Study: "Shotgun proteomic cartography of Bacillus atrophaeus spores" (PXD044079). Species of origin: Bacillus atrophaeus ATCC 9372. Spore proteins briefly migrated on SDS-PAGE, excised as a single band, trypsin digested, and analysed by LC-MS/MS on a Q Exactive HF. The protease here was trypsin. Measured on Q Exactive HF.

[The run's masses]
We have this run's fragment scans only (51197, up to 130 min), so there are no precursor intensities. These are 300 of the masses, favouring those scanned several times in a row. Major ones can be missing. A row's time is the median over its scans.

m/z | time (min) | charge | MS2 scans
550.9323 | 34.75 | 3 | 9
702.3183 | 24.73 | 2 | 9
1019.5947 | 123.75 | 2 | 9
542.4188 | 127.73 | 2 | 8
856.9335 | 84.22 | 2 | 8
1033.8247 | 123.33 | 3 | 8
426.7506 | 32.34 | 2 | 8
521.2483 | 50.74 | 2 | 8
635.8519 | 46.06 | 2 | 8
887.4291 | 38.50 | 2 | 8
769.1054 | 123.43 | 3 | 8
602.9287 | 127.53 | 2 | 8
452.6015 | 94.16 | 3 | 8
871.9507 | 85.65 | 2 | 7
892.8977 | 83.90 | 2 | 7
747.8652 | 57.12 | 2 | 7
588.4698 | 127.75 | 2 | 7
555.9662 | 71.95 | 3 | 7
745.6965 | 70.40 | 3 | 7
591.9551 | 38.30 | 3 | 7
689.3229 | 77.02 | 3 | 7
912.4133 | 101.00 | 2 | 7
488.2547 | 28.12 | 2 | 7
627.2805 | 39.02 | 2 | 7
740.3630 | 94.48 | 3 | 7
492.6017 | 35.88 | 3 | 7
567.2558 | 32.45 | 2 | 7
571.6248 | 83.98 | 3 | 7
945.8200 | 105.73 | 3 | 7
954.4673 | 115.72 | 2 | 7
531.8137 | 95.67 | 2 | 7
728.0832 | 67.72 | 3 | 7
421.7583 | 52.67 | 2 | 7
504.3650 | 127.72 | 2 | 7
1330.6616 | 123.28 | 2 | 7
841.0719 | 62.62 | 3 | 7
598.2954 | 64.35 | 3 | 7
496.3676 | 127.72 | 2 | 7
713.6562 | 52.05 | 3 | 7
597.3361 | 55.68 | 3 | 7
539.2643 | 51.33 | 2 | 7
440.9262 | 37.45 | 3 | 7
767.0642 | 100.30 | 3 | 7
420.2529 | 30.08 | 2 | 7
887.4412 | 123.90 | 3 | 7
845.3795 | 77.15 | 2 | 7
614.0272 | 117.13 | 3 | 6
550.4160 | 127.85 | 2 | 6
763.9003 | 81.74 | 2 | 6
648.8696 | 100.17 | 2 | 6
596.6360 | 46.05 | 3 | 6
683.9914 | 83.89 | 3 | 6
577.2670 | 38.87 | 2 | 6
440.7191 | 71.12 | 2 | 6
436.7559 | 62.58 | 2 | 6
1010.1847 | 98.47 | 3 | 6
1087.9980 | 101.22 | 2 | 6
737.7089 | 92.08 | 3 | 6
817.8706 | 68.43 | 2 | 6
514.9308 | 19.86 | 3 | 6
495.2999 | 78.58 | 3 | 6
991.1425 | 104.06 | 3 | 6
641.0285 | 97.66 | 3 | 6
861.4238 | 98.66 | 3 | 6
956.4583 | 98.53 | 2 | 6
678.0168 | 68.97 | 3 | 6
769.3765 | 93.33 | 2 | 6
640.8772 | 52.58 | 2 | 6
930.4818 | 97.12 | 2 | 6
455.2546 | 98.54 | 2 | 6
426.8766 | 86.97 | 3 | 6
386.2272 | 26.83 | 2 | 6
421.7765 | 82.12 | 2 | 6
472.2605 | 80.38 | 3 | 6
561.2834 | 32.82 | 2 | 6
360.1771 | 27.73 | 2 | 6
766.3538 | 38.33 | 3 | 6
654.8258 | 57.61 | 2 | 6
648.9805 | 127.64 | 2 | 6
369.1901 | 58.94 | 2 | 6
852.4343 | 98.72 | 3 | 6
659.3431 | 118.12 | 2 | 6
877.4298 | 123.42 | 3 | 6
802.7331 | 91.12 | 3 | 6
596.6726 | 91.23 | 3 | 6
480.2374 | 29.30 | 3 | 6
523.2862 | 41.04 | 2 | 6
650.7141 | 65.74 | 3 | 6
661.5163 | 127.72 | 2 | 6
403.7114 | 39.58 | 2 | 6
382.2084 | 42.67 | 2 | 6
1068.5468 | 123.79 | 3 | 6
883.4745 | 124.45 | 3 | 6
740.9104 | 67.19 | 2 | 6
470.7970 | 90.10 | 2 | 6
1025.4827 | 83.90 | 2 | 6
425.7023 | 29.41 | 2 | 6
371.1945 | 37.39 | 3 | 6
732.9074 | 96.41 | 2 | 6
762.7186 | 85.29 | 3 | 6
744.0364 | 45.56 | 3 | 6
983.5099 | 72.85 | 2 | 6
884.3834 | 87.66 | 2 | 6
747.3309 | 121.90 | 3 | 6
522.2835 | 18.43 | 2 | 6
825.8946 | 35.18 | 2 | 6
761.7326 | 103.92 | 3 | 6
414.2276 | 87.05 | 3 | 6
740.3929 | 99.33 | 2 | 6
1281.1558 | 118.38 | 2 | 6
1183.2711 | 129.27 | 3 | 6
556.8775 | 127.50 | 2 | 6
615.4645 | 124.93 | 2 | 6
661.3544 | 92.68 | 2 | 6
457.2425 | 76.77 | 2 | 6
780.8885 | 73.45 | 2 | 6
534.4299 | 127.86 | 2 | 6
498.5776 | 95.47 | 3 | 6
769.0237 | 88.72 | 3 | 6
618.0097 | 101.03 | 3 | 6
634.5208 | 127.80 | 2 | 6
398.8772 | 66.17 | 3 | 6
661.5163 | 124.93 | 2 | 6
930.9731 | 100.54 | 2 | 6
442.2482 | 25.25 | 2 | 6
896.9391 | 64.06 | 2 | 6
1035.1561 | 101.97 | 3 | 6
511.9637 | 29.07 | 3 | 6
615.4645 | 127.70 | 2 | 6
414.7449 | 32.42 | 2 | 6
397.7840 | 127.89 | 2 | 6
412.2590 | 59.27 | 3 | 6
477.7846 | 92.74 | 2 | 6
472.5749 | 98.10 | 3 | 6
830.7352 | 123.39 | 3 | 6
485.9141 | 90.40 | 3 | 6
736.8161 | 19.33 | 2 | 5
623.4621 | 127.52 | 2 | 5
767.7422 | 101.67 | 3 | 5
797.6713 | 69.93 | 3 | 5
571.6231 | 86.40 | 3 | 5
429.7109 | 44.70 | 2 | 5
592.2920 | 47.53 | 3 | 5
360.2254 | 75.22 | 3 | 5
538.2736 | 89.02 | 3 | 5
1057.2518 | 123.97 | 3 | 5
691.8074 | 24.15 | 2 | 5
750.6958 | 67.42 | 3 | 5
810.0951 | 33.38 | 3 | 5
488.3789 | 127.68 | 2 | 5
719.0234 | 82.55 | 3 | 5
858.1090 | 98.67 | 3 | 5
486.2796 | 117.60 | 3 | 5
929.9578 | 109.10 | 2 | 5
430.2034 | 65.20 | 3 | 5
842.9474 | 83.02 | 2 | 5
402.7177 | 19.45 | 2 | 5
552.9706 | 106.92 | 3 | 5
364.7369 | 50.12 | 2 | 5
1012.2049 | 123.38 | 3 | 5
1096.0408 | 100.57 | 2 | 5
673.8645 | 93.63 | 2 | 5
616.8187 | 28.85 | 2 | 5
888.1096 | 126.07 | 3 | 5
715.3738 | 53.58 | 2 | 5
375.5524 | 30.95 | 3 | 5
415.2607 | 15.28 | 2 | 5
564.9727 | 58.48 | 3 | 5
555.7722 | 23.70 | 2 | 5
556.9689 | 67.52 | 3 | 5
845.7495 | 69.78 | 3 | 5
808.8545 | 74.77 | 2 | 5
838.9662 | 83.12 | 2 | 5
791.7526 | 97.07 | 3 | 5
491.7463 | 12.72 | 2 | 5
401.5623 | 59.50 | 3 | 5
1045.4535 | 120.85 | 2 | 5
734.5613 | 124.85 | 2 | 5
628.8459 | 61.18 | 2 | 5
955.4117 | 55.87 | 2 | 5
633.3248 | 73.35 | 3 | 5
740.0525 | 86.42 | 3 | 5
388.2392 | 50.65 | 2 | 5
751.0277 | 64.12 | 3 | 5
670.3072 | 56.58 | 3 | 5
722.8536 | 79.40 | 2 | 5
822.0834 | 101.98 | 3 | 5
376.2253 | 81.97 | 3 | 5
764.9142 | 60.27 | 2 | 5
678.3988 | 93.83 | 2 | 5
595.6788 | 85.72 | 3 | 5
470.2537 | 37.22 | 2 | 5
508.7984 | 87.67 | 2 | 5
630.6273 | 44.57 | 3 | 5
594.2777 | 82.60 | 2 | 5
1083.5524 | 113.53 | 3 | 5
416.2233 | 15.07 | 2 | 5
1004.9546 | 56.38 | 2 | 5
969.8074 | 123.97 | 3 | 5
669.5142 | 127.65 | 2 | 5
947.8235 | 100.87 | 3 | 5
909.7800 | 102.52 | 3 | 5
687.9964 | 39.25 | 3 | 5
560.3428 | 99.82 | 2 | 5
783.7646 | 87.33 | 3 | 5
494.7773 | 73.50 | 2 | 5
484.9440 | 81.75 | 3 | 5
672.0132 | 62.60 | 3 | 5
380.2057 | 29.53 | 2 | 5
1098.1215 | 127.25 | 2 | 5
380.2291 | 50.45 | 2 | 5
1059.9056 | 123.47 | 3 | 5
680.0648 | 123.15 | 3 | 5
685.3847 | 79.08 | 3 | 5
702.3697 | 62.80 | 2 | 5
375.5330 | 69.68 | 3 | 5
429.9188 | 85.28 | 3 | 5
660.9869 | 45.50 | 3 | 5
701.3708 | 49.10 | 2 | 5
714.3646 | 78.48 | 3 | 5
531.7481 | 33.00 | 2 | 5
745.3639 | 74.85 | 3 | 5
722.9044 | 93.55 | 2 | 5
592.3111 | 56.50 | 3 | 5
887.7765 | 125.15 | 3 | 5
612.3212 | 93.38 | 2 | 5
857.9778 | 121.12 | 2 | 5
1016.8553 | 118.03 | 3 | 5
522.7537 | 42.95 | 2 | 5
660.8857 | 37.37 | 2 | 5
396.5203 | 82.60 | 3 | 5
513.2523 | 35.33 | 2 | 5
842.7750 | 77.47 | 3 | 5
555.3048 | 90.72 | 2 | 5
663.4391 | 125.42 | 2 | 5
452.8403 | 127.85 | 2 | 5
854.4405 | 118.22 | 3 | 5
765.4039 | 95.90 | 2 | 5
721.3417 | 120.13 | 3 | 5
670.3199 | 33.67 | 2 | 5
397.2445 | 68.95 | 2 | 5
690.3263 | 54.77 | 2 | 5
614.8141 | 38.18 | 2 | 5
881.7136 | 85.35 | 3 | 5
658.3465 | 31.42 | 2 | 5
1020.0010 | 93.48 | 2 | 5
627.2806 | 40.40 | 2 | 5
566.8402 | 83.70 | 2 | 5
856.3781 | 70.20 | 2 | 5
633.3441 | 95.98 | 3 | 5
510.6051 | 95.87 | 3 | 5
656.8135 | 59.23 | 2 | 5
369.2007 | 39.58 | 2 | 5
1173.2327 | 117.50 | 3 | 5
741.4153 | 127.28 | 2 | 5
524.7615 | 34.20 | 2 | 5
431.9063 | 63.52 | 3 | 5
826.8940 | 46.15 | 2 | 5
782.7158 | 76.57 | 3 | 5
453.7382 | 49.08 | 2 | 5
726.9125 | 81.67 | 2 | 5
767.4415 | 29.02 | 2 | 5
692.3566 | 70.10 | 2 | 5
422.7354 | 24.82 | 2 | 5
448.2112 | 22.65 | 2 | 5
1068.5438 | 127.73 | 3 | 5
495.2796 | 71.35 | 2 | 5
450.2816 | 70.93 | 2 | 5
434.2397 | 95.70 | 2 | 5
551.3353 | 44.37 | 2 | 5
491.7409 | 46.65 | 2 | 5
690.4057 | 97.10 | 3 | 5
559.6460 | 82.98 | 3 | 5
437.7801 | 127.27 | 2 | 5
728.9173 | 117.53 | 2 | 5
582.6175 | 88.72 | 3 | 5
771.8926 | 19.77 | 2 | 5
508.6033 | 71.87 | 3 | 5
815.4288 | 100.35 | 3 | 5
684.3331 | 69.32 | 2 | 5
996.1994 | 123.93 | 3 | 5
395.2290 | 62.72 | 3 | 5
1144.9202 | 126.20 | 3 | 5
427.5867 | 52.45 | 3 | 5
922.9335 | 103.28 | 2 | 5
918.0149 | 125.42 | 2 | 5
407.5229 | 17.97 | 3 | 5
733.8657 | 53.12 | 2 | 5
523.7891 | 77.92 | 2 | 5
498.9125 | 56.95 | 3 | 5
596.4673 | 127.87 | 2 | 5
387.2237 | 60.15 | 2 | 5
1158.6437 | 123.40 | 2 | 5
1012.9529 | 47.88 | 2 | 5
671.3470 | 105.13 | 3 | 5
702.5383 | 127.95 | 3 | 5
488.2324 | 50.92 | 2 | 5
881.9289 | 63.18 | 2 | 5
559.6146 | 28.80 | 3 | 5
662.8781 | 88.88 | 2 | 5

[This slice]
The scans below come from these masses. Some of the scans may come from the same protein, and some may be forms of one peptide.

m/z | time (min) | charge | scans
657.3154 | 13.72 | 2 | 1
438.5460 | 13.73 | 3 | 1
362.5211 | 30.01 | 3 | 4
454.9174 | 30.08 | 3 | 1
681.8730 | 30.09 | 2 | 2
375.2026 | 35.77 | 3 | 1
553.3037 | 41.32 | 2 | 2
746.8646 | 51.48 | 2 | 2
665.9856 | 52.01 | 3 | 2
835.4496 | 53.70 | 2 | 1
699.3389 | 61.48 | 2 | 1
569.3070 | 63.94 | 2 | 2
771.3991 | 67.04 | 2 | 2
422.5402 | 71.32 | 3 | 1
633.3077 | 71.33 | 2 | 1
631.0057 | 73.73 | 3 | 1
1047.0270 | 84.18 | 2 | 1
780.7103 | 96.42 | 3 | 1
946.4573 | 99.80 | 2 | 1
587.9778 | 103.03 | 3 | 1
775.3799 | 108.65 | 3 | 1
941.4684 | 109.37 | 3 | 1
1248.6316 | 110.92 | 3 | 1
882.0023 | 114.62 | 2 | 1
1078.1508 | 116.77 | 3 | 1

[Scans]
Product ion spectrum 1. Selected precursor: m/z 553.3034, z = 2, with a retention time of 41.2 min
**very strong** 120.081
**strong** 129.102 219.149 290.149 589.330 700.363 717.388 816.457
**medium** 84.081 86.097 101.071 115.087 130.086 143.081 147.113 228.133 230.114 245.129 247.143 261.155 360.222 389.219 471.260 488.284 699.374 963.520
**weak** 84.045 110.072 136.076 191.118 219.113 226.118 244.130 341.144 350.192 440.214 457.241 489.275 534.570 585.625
Top hit: AAFVQTQVNK (confidence 99%)
Protein: Acylaminoacyl-peptidase (BATR1942_13940, A0ABM5M0R1)
Peak labels: 147.113 y1+, 261.155 y2+, 360.222 y3+, 488.284 y4+, 589.330 y5+, 717.388 y6+, 816.457 y7+, 963.520 y8+, 143.081 b2+, 290.149 b3+, 389.219 b4+, 129.102 y1-H2O+, 130.086 y1-NH3+, 244.130 y2-NH3+, 471.260 y4-NH3+, 699.374 y6-H2O+, 700.363 y6-NH3+, 350.192 y6-H2O++, 115.087 a2+, 191.118 internal AF-CO, 219.113 internal AF, 219.149 internal FV-CO, 228.133 internal VQ, 230.114 internal QT, 247.143 internal FV, 457.241 internal VQTQ, 84.045 Q-NH3 immonium, 84.081 K-NH3 immonium, 101.071 Q immonium, 120.081 F immonium

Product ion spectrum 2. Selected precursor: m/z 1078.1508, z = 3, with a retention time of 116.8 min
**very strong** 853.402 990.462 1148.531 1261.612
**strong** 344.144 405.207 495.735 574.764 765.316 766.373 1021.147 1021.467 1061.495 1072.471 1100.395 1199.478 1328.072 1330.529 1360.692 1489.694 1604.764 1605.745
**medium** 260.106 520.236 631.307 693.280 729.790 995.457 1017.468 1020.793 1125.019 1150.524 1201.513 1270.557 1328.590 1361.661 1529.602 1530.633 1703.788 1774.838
Top hit: GDYGGKDYEDVMQAVDEVISAHSFVDTER (confidence 99%)
Protein: Acylaminoacyl-peptidase (BATR1942_13940, A0ABM5M0R1)
Peak labels: 405.207 y3+, 520.236 y4+, 766.373 y6+, 853.402 y7+, 990.462 y8+, 495.735 y8++, 1061.495 y9+, 1148.531 y10+, 574.764 y10++, 1261.612 y11+, 631.307 y11++, 1360.692 y12+, 1489.694 y13+, 1604.764 y14+, 1703.788 y15+, 1774.838 y16+, 1017.468 y18++, 1270.557 y22++, 1328.072 y23++, 1020.793 y27+++, 693.280 b7+, 1100.395 b10+, 1199.478 b11+, 1330.529 b12+, 729.790 b13++, 1529.602 b14+, 765.316 b14++, 1072.471 p-NH3+++, 260.106 internal MQ, 344.144 internal EDV

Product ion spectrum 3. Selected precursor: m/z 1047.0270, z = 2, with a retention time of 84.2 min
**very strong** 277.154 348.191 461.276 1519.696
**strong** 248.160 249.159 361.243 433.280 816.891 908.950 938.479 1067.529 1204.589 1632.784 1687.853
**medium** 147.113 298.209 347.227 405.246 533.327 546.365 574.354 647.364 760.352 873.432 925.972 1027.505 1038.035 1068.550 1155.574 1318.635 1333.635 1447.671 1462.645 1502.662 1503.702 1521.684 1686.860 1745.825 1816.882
Top hit: YIALLGEEHEYQNATLTK (confidence 99%)
Protein: Acylaminoacyl-peptidase (BATR1942_13940, A0ABM5M0R1)
Peak labels: 147.113 y1+, 248.160 y2+, 361.243 y3+, 533.327 y5+, 647.364 y6+, 938.479 y8+, 1067.529 y9+, 1204.589 y10+, 1333.635 y11+, 1519.696 y13+, 760.352 y13++, 1632.784 y14+, 816.891 y14++, 873.432 y15++, 1816.882 y16+, 908.950 y16++, 277.154 b2+, 348.191 b3+, 461.276 b4+, 574.354 b5+, 1155.574 b10+, 1318.635 b11+, 1502.662 y13-NH3+, 249.159 a2+, 433.280 a4+, 546.365 a5+, 1038.035 p-H2O++, 298.209 internal IAL

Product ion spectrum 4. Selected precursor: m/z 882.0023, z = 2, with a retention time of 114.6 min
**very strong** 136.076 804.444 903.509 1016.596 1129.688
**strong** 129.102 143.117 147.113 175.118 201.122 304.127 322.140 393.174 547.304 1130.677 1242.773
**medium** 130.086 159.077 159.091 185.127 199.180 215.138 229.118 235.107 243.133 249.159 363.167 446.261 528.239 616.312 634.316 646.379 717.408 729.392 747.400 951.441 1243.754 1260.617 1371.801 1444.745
Top hit: GTYAQIILVSAVTGEIK (confidence 99%)
Protein: Acylaminoacyl-peptidase (BATR1942_13940, A0ABM5M0R1)
Peak labels: 147.113 y1+, 446.261 y4+, 547.304 y5+, 646.379 y6+, 717.408 y7+, 804.444 y8+, 903.509 y9+, 1016.596 y10+, 1129.688 y11+, 1242.773 y12+, 159.077 b2+, 322.140 b3+, 393.174 b4+, 634.316 b6+, 747.400 b7+, 129.102 y1-H2O+, 130.086 y1-NH3+, 304.127 b3-H2O+, 616.312 b6-H2O+, 729.392 b7-H2O+, 201.122 internal VT, 215.138 internal EI-CO, 235.107 internal YA, 243.133 internal EI, 363.167 internal YAQ, 136.076 Y immonium

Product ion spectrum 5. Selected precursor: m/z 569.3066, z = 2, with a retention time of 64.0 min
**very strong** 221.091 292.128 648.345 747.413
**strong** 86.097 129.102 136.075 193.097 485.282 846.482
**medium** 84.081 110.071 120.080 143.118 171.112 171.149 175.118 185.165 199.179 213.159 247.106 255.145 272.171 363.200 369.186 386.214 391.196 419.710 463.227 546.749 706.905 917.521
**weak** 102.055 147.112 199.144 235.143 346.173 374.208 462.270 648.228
Top hit: GYAVVYVNPR (confidence 99%)
Protein: Acylaminoacyl-peptidase (BATR1942_13940, A0ABM5M0R1)
Peak labels: 175.118 y1+, 272.171 y2+, 386.214 y3+, 485.282 y4+, 648.345 y5+, 747.413 y6+, 374.208 y6++, 846.482 y7+, 917.521 y8+, 221.091 b2+, 292.128 b3+, 391.196 b4+, 255.145 y2-NH3+, 369.186 y3-NH3+, 193.097 a2+, 363.200 a4+, 143.118 internal AV-CO, 171.112 internal AV, 171.149 internal VV-CO, 199.144 internal VV, 136.075 Y immonium

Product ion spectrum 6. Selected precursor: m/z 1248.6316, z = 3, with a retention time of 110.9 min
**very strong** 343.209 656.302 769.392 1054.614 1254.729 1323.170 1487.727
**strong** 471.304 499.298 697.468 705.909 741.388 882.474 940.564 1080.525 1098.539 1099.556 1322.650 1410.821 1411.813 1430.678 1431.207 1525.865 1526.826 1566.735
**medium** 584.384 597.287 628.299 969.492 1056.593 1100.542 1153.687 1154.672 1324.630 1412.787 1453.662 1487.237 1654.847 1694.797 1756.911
Top hit: FIEEHILSEPEELQYETEDGVTVNGWLLKPAR as its M+2 isotope (confidence 98%)
Protein: Acylaminoacyl-peptidase (BATR1942_13940, A0ABM5M0R1)
Peak labels: 343.209 y3+, 471.304 y4+, 584.384 y5+, 697.468 y6+, 940.564 y8+, 1054.614 y9+, 1153.687 y10+, 1254.729 y11+, 1410.821 y13+, 705.909 y13++, 1525.865 y14+, 1322.650 y23++, 1430.678 y25++, 1487.237 y26++, 656.302 b5+, 769.392 b6+, 882.474 b7+, 969.492 b8+, 1098.539 b9+, 1324.630 b11+, 1453.662 b12+, 1566.735 b13+, 1694.797 b14+, 1080.525 b9-H2O+, 741.388 a6+, 597.287 internal PEELQ, 1411.813 y13+ iso1, 1487.727 y26++ iso1

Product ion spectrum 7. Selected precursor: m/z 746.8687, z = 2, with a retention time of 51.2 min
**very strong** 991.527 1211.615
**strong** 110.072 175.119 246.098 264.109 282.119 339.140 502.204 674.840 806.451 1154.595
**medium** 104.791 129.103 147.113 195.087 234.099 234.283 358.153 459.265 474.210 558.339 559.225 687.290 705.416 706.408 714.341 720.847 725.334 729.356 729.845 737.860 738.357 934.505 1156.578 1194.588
Top hit: GSHGYGQTFVNAVR (confidence 99%)
Protein: Acylaminoacyl-peptidase (BATR1942_13940, A0ABM5M0R1)
Peak labels: 175.119 y1+, 459.265 y4+, 558.339 y5+, 806.451 y7+, 934.505 y8+, 991.527 y9+, 1154.595 y10+, 1211.615 y11+, 674.840 y12++, 282.119 b3+, 339.140 b4+, 502.204 b5+, 559.225 b6+, 687.290 b7+, 1194.588 y11-NH3+, 264.109 b3-H2O+, 474.210 a5+, 737.860 p-H2O++, 738.357 p-NH3++, 195.087 internal HG, 358.153 internal HGY, 110.072 H immonium

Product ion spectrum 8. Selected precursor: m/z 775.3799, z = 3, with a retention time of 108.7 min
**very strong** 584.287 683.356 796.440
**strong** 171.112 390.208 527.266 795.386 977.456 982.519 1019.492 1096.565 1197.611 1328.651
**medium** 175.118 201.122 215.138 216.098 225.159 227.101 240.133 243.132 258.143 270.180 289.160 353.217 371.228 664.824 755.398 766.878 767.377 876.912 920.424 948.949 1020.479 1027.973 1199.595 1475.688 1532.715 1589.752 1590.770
Top hit: LGVTGGSYGGFMTNWIVGHTNR (confidence 99%)
Protein: Acylaminoacyl-peptidase (BATR1942_13940, A0ABM5M0R1)
Peak labels: 175.118 y1+, 289.160 y2+, 390.208 y3+, 527.266 y4+, 584.287 y5+, 683.356 y6+, 796.440 y7+, 982.519 y8+, 1096.565 y9+, 1197.611 y10+, 1328.651 y11+, 664.824 y11++, 1532.715 y13+, 766.878 y13++, 1589.752 y14+, 795.386 y14++, 876.912 y15++, 920.424 y16++, 948.949 y17++, 977.456 y18++, 1027.973 y19++, 171.112 b2+, 270.180 b3+, 371.228 b4+, 353.217 b4-H2O+, 201.122 internal VT, 216.098 internal TN, 240.133 internal GVT-H2O, 258.143 internal GVT, 767.377 y13++ iso1

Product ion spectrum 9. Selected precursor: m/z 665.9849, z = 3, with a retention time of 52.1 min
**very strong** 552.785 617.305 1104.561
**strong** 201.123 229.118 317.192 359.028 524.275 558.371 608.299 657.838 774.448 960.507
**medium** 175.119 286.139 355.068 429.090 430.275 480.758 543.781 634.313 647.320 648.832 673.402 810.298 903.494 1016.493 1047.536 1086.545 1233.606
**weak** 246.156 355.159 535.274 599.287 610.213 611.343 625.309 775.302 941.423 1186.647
Top hit: AEHDNNEPVEIHSLTYK (confidence 60%); something else (confidence 40%)
Protein: Acylaminoacyl-peptidase (BATR1942_13940, A0ABM5M0R1), if the peptide is right
Peak labels: 611.343 y5+, 1186.647 y10+, 599.287 y15+++, 810.298 b7+

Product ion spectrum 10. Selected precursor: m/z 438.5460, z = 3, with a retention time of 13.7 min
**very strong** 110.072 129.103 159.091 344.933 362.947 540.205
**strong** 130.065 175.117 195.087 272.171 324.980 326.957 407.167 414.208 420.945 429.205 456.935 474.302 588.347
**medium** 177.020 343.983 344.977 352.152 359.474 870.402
Top hit: HGETDWNAQKK (confidence 90%)
Protein: Phosphatase (BATR1942_02790, A0ABN3Z8K2)
Peak labels: 474.302 y4+, 588.347 y5+, 195.087 b2+, 540.205 b5+, 129.103 y1-H2O+, 407.167 b4-H2O+, 110.072 H immonium, 159.091 W immonium

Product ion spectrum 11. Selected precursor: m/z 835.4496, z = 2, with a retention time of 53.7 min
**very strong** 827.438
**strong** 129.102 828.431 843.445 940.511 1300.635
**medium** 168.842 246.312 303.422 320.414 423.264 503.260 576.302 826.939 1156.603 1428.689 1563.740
Top hit: KLQGSTDIPLNAAGER (confidence 90%)
Protein: Phosphatase (BATR1942_02790, A0ABN3Z8K2)
Peak labels: 503.260 y5+, 827.438 y8+, 1156.603 y11+, 1300.635 y13+, 1428.689 y14+, 843.445 b8+, 940.511 b9+, 826.939 p-NH3++

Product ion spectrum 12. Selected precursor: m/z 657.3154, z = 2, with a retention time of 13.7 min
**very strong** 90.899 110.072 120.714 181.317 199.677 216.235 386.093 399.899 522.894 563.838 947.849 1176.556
Top hit: HGETDWNAQKK (confidence 60%); something else (confidence 40%)
Protein: Phosphatase (BATR1942_02790, A0ABN3Z8K2), if the peptide is right
Peak labels: 1176.556 y10+, 110.072 H immonium

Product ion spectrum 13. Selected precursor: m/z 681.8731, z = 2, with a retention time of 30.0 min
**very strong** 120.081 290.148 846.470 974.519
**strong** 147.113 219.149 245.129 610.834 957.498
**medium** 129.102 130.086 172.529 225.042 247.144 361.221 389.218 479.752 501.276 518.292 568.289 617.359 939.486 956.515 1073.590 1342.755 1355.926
Relative to scan 1, this peptide measures about 257.14 Da heavier. The peaks in common include that scan's b3+, b4+ and y1+. Shifted by that mass: that scan's y2+ to 518.292 (y4+ here), y3+ to 617.359 (y5+ here), y5+ to 846.470 (y7+ here), y6+ to 974.519 (y8+ here), y7+ to 1073.590 (y9+ here).
Top hit: AAFVQTQVNKEK (confidence 99%)
Protein: Acylaminoacyl-peptidase (BATR1942_13940, A0ABM5M0R1)
Peak labels: 147.113 y1+, 518.292 y4+, 617.359 y5+, 846.470 y7+, 974.519 y8+, 1073.590 y9+, 610.834 y10++, 290.148 b3+, 389.218 b4+, 129.102 y1-H2O+, 130.086 y1-NH3+, 956.515 y8-H2O+, 957.498 y8-NH3+, 361.221 a4+, 219.149 internal FV-CO, 247.144 internal FV, 120.081 F immonium

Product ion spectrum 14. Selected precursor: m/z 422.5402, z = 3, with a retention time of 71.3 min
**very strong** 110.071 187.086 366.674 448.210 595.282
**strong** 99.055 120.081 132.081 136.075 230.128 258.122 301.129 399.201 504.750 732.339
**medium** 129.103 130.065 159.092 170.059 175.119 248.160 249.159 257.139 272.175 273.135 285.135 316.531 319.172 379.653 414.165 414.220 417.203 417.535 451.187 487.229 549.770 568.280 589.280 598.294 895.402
Top hit: AWLYHFESGR (confidence 99%)
Protein: Acylaminoacyl-peptidase (BATR1942_13940, A0ABM5M0R1)
Peak labels: 175.119 y1+, 319.172 y3+, 448.210 y4+, 595.282 y5+, 732.339 y6+, 366.674 y6++, 895.402 y7+, 504.750 y8++, 258.122 b2+, 230.128 a2+, 257.139 internal HF-CO, 273.135 internal YH-CO, 285.135 internal HF, 301.129 internal YH, 110.071 H immonium, 120.081 F immonium, 136.075 Y immonium, 159.092 W immonium

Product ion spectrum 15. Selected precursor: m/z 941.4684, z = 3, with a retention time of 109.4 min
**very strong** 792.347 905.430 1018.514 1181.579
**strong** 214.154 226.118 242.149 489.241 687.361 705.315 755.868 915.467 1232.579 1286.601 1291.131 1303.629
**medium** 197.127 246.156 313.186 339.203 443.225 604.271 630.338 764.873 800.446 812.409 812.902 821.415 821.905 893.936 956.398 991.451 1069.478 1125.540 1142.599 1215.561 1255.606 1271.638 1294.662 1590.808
Top hit: QLAFISDREGDAPQLYILSTDGGEAR (confidence 99%)
Protein: Acylaminoacyl-peptidase (BATR1942_13940, A0ABM5M0R1)
Peak labels: 246.156 y2+, 489.241 y5+, 604.271 y6+, 705.315 y7+, 792.347 y8+, 905.430 y9+, 1018.514 y10+, 1181.579 y11+, 1294.662 y12+, 1590.808 y15+, 1125.540 y21++, 1255.606 y23++, 1291.131 y24++, 242.149 b2+, 313.186 b3+, 1232.579 b11+, 1303.629 b12+, 764.873 b14++, 821.415 b15++, 443.225 b4-NH3+, 1215.561 b11-NH3+, 1286.601 b12-NH3+, 755.868 b14-H2O++, 812.409 b15-H2O++, 812.902 b15-NH3++, 893.936 b16-H2O++, 214.154 a2+, 226.118 internal PQ, 339.203 internal PQL

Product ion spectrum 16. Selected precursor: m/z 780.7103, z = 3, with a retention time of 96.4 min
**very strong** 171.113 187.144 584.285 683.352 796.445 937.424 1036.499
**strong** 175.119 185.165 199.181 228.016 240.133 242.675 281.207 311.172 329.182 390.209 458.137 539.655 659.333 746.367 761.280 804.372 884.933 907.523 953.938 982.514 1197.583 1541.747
Against scan 8, the neutral mass is about 15.99 Da heavier. The peaks in common include scan 8's b2+, y1+, y3+, y5+, y6+, y7+ and y8+.
Top hit: LGVTGGSYGGFM[Oxidation]TNWIVGHTNR (confidence 90%)
Protein: Acylaminoacyl-peptidase (BATR1942_13940, A0ABM5M0R1)
Peak labels: 175.119 y1+, 390.209 y3+, 584.285 y5+, 683.352 y6+, 796.445 y7+, 982.514 y8+, 746.367 y12++, 171.113 b2+

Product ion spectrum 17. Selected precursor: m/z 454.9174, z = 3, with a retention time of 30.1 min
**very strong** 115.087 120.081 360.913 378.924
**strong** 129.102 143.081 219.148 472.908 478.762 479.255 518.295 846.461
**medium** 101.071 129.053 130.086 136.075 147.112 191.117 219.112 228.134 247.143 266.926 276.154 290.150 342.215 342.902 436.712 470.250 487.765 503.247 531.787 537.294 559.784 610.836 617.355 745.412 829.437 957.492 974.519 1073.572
The same neutral mass as scan 13, at another charge and at about the same time. The peaks in common include scan 13's b3+, y1+, y4+, y5+, y7+, y8+ and y10++.
Top hit: AAFVQTQVNKEK (confidence 99%)
Protein: Acylaminoacyl-peptidase (BATR1942_13940, A0ABM5M0R1)
Peak labels: 147.112 y1+, 276.154 y2+, 518.295 y4+, 617.355 y5+, 745.412 y6+, 846.461 y7+, 974.519 y8+, 487.765 y8++, 537.294 y9++, 610.836 y10++, 143.081 b2+, 290.150 b3+, 129.102 y1-H2O+, 130.086 y1-NH3+, 829.437 y7-NH3+, 957.492 y8-NH3+, 478.762 y8-H2O++, 479.255 y8-NH3++, 115.087 a2+, 191.117 internal AF-CO, 219.112 internal AF, 219.148 internal FV-CO, 228.134 internal VQ, 247.143 internal FV, 342.215 internal VNK, 101.071 Q immonium, 120.081 F immonium

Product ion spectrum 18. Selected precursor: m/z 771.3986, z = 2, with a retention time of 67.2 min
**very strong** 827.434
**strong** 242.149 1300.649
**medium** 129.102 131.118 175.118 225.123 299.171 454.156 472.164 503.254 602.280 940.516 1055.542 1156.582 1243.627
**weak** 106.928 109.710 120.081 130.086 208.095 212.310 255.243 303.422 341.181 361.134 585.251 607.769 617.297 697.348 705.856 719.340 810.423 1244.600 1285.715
Relative to scan 11, the neutral mass is about 128.10 Da lighter. Recurring here: scan 11's y5+, y8+, y11+ and y13+.
Top hit: LQGSTDIPLNAAGER (confidence 99%)
Protein: Phosphatase (BATR1942_02790, A0ABN3Z8K2)
Peak labels: 175.118 y1+, 503.254 y5+, 617.297 y6+, 827.434 y8+, 940.516 y9+, 1055.542 y10+, 1156.582 y11+, 1243.627 y12+, 1300.649 y13+, 242.149 b2+, 299.171 b3+, 602.280 b6+, 705.856 y14-H2O++, 225.123 b2-NH3+, 585.251 b6-NH3+, 697.348 b7-H2O+, 361.134 internal GSTD

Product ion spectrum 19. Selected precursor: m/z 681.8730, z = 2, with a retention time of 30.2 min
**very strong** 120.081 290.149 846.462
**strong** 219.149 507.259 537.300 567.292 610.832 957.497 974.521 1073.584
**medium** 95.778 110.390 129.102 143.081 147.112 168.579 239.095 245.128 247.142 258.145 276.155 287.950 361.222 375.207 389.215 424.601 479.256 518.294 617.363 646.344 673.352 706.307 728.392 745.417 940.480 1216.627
The same precursor as scan 13 and at about the same time. Shared peaks include that scan's b4+, y1+, y4+, y5+, y7+, y8+, y9+ and y10++.
Top hit: AAFVQTQVNKEK (confidence 99%)
Protein: Acylaminoacyl-peptidase (BATR1942_13940, A0ABM5M0R1)
Peak labels: 147.112 y1+, 276.155 y2+, 518.294 y4+, 617.363 y5+, 745.417 y6+, 846.462 y7+, 974.521 y8+, 1073.584 y9+, 537.300 y9++, 610.832 y10++, 646.344 y11++, 143.081 b2+, 290.149 b3+, 389.215 b4+, 1216.627 b11+, 129.102 y1-H2O+, 258.145 y2-H2O+, 728.392 y6-NH3+, 957.497 y8-NH3+, 479.256 y8-NH3++, 361.222 a4+, 673.352 p-NH3++, 219.149 internal FV-CO, 247.142 internal FV, 120.081 F immonium

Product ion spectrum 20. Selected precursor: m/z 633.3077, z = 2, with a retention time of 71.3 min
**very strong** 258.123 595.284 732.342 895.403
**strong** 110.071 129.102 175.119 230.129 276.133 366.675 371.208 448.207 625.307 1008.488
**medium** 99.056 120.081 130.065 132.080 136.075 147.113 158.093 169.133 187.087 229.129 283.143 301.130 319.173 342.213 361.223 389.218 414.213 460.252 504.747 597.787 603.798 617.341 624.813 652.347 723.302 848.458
The same neutral mass as scan 14, at another charge and at about the same time. Shared peaks include that scan's b2+, y1+, y3+, y5+, y6+, y6++, y7+ and y8++.
Top hit: AWLYHFESGR (confidence 99%)
Protein: Acylaminoacyl-peptidase (BATR1942_13940, A0ABM5M0R1)
Peak labels: 175.119 y1+, 319.173 y3+, 595.284 y5+, 732.342 y6+, 366.675 y6++, 895.403 y7+, 1008.488 y8+, 504.747 y8++, 597.787 y9++, 258.123 b2+, 371.208 b3+, 158.093 y1-NH3+, 230.129 a2+, 301.130 internal YH, 414.213 internal LYH, 110.071 H immonium, 120.081 F immonium, 136.075 Y immonium

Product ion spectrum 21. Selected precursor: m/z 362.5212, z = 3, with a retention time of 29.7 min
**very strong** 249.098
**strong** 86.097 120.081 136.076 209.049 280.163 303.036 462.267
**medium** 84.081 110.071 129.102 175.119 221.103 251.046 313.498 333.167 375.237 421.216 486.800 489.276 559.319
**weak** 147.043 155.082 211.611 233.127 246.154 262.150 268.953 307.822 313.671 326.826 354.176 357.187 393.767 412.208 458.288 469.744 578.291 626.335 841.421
Top hit: FPGASHNLSR (confidence 99%)
Protein: Acylaminoacyl-peptidase (BATR1942_13940, A0ABM5M0R1)
Peak labels: 175.119 y1+, 262.150 y2+, 375.237 y3+, 489.276 y4+, 626.335 y5+, 313.671 y5++, 357.187 y6++, 841.421 y8+, 421.216 y8++, 469.744 y9++, 313.498 y9+++, 412.208 y8-H2O++, 86.097 L/I immonium, 110.071 H immonium, 120.081 F immonium

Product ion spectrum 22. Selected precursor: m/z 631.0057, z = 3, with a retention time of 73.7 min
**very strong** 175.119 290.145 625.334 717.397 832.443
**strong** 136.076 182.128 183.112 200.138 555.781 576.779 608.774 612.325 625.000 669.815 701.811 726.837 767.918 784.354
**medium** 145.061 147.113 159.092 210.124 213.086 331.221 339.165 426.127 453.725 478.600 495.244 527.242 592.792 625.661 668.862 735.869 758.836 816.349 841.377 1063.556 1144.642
Top hit: QVETPLLILHGERDDR (confidence 99%)
Protein: Acylaminoacyl-peptidase (BATR1942_13940, A0ABM5M0R1)
Peak labels: 175.119 y1+, 290.145 y2+, 555.781 y9++, 612.325 y10++, 668.862 y11++, 717.397 y12++, 767.918 y13++, 832.443 y14++, 210.124 b2-H2O+, 339.165 b3-H2O+, 200.138 a2+, 625.000 p-H2O+++, 625.334 p-NH3+++

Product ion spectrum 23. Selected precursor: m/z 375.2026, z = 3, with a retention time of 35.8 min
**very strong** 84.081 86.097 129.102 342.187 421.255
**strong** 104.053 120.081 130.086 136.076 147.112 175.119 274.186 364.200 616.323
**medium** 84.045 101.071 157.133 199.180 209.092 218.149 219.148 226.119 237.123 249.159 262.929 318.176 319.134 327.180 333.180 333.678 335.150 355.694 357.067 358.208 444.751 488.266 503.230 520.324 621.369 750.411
Top hit: MNKETVFVR (confidence 99%)
Protein: Acylaminoacyl-peptidase (BATR1942_13940, A0ABM5M0R1)
Peak labels: 175.119 y1+, 274.186 y2+, 421.255 y3+, 520.324 y4+, 621.369 y5+, 750.411 y6+, 503.230 b4+, 488.266 y8-NH3++, 84.045 E-H2O immonium, 84.081 K-NH3 immonium, 104.053 M immonium, 120.081 F immonium

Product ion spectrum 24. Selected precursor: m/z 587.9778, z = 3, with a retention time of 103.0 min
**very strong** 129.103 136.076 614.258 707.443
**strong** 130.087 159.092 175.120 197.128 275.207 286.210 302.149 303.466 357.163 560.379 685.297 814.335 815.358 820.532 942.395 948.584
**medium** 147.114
Top hit: C[Carbamidomethyl]PVEQAEQLFTALKK (confidence 98%)
Protein: Acylaminoacyl-peptidase (BATR1942_13940, A0ABM5M0R1)
Peak labels: 147.114 y1+, 275.207 y2+, 560.379 y5+, 707.443 y6+, 820.532 y7+, 948.584 y8+, 357.163 b3+, 614.258 b5+, 685.297 b6+, 814.335 b7+, 942.395 b8+, 129.103 y1-H2O+, 130.087 y1-NH3+, 197.128 internal PV

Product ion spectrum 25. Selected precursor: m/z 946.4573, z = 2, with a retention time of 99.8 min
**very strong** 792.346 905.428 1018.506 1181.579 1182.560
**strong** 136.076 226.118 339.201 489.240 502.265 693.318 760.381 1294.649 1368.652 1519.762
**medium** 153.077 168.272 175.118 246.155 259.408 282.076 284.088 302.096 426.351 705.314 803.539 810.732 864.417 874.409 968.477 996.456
Relative to scan 15, this peptide measures about 930.48 Da lighter. Recurring here: scan 15's y2+, y5+, y7+, y8+, y9+, y10+, y11+ and y12+. Shifted by that mass: scan 15's b11+ to 302.096 (b3+ here).
Top hit: EGDAPQLYILSTDGGEAR (confidence 99%)
Protein: Acylaminoacyl-peptidase (BATR1942_13940, A0ABM5M0R1)
Peak labels: 175.118 y1+, 246.155 y2+, 489.240 y5+, 705.314 y7+, 792.346 y8+, 905.428 y9+, 1018.506 y10+, 1181.579 y11+, 1294.649 y12+, 1519.762 y14+, 760.381 y14++, 302.096 b3+, 874.409 b8+, 284.088 b3-H2O+, 693.318 b7-H2O+, 226.118 internal PQ, 339.201 internal PQL, 502.265 internal PQLY, 136.076 Y immonium

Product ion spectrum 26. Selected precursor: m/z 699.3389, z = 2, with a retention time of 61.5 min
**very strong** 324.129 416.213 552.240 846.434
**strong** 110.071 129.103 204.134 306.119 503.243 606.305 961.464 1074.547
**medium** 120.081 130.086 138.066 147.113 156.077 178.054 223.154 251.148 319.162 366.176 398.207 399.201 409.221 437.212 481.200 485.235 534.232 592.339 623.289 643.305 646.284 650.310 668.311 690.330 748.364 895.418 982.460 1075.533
Top hit: ADHLDPVFSPDGK (confidence 99%)
Protein: Acylaminoacyl-peptidase (BATR1942_13940, A0ABM5M0R1)
Peak labels: 147.113 y1+, 204.134 y2+, 319.162 y3+, 416.213 y4+, 503.243 y5+, 650.310 y6+, 846.434 y8+, 961.464 y9+, 1074.547 y10+, 606.305 y11++, 324.129 b3+, 437.212 b4+, 552.240 b5+, 748.364 b7+, 982.460 b9+, 129.103 y1-H2O+, 130.086 y1-NH3+, 485.235 y5-H2O+, 306.119 b3-H2O+, 534.232 b5-H2O+, 409.221 a4+, 690.330 p-H2O++, 223.154 internal HL-CO, 251.148 internal HL, 366.176 internal DHL, 481.200 internal DHLD, 643.305 internal PVFSPD, 110.071 H immonium, 120.081 F immonium

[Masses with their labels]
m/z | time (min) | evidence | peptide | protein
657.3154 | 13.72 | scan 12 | HGETDWNAQKK (uncertain) | Phosphatase (A0ABN3Z8K2), if the peptide is right
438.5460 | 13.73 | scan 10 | HGETDWNAQKK | Phosphatase (A0ABN3Z8K2)
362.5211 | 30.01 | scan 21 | FPGASHNLSR | Acylaminoacyl-peptidase (A0ABM5M0R1)
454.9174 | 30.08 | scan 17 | AAFVQTQVNKEK | Acylaminoacyl-peptidase (A0ABM5M0R1)
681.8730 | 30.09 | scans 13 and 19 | AAFVQTQVNKEK | Acylaminoacyl-peptidase (A0ABM5M0R1)
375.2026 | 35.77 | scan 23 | MNKETVFVR | Acylaminoacyl-peptidase (A0ABM5M0R1)
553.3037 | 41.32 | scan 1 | AAFVQTQVNK | Acylaminoacyl-peptidase (A0ABM5M0R1)
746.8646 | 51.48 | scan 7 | GSHGYGQTFVNAVR | Acylaminoacyl-peptidase (A0ABM5M0R1)
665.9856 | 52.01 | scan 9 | AEHDNNEPVEIHSLTYK (uncertain) | Acylaminoacyl-peptidase (A0ABM5M0R1), if the peptide is right
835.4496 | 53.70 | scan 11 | KLQGSTDIPLNAAGER | Phosphatase (A0ABN3Z8K2)
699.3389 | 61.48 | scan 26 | ADHLDPVFSPDGK | Acylaminoacyl-peptidase (A0ABM5M0R1)
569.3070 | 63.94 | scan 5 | GYAVVYVNPR | Acylaminoacyl-peptidase (A0ABM5M0R1)
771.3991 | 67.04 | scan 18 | LQGSTDIPLNAAGER | Phosphatase (A0ABN3Z8K2)
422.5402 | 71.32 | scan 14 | AWLYHFESGR | Acylaminoacyl-peptidase (A0ABM5M0R1)
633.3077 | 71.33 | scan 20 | AWLYHFESGR | Acylaminoacyl-peptidase (A0ABM5M0R1)
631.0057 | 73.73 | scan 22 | QVETPLLILHGERDDR | Acylaminoacyl-peptidase (A0ABM5M0R1)
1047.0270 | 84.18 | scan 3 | YIALLGEEHEYQNATLTK | Acylaminoacyl-peptidase (A0ABM5M0R1)
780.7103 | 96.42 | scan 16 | LGVTGGSYGGFM[Oxidation]TNWIVGHTNR | Acylaminoacyl-peptidase (A0ABM5M0R1)
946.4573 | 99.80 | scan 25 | EGDAPQLYILSTDGGEAR | Acylaminoacyl-peptidase (A0ABM5M0R1)
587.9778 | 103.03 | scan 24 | C[Carbamidomethyl]PVEQAEQLFTALKK | Acylaminoacyl-peptidase (A0ABM5M0R1)
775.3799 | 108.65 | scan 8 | LGVTGGSYGGFMTNWIVGHTNR | Acylaminoacyl-peptidase (A0ABM5M0R1)
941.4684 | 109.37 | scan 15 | QLAFISDREGDAPQLYILSTDGGEAR | Acylaminoacyl-peptidase (A0ABM5M0R1)
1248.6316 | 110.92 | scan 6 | FIEEHILSEPEELQYETEDGVTVNGWLLKPAR as its M+2 isotope | Acylaminoacyl-peptidase (A0ABM5M0R1)
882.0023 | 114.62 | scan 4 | GTYAQIILVSAVTGEIK | Acylaminoacyl-peptidase (A0ABM5M0R1)
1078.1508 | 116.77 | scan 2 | GDYGGKDYEDVMQAVDEVISAHSFVDTER | Acylaminoacyl-peptidase (A0ABM5M0R1)

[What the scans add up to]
- Scans 1, 2, 3, 4, 5, 6, 7, 8, 13, 14, 15, 16, 17, 19, 20, 21, 22, 23, 24, 25 and 26: 17 peptides of Acylaminoacyl-peptidase (BATR1942_13940, A0ABM5M0R1). These scans cover residues 28-39, 77-102, 166-182, 189-201, 252-279, 393-424, 460-534 and 587-636 of its 658 residues. Scan 9 may belong here too.
- Scans 10, 11 and 18: 3 peptides of Phosphatase (BATR1942_02790, A0ABN3Z8K2). These scans cover residues 9-34 of its 192 residues. Scan 12 may belong here too.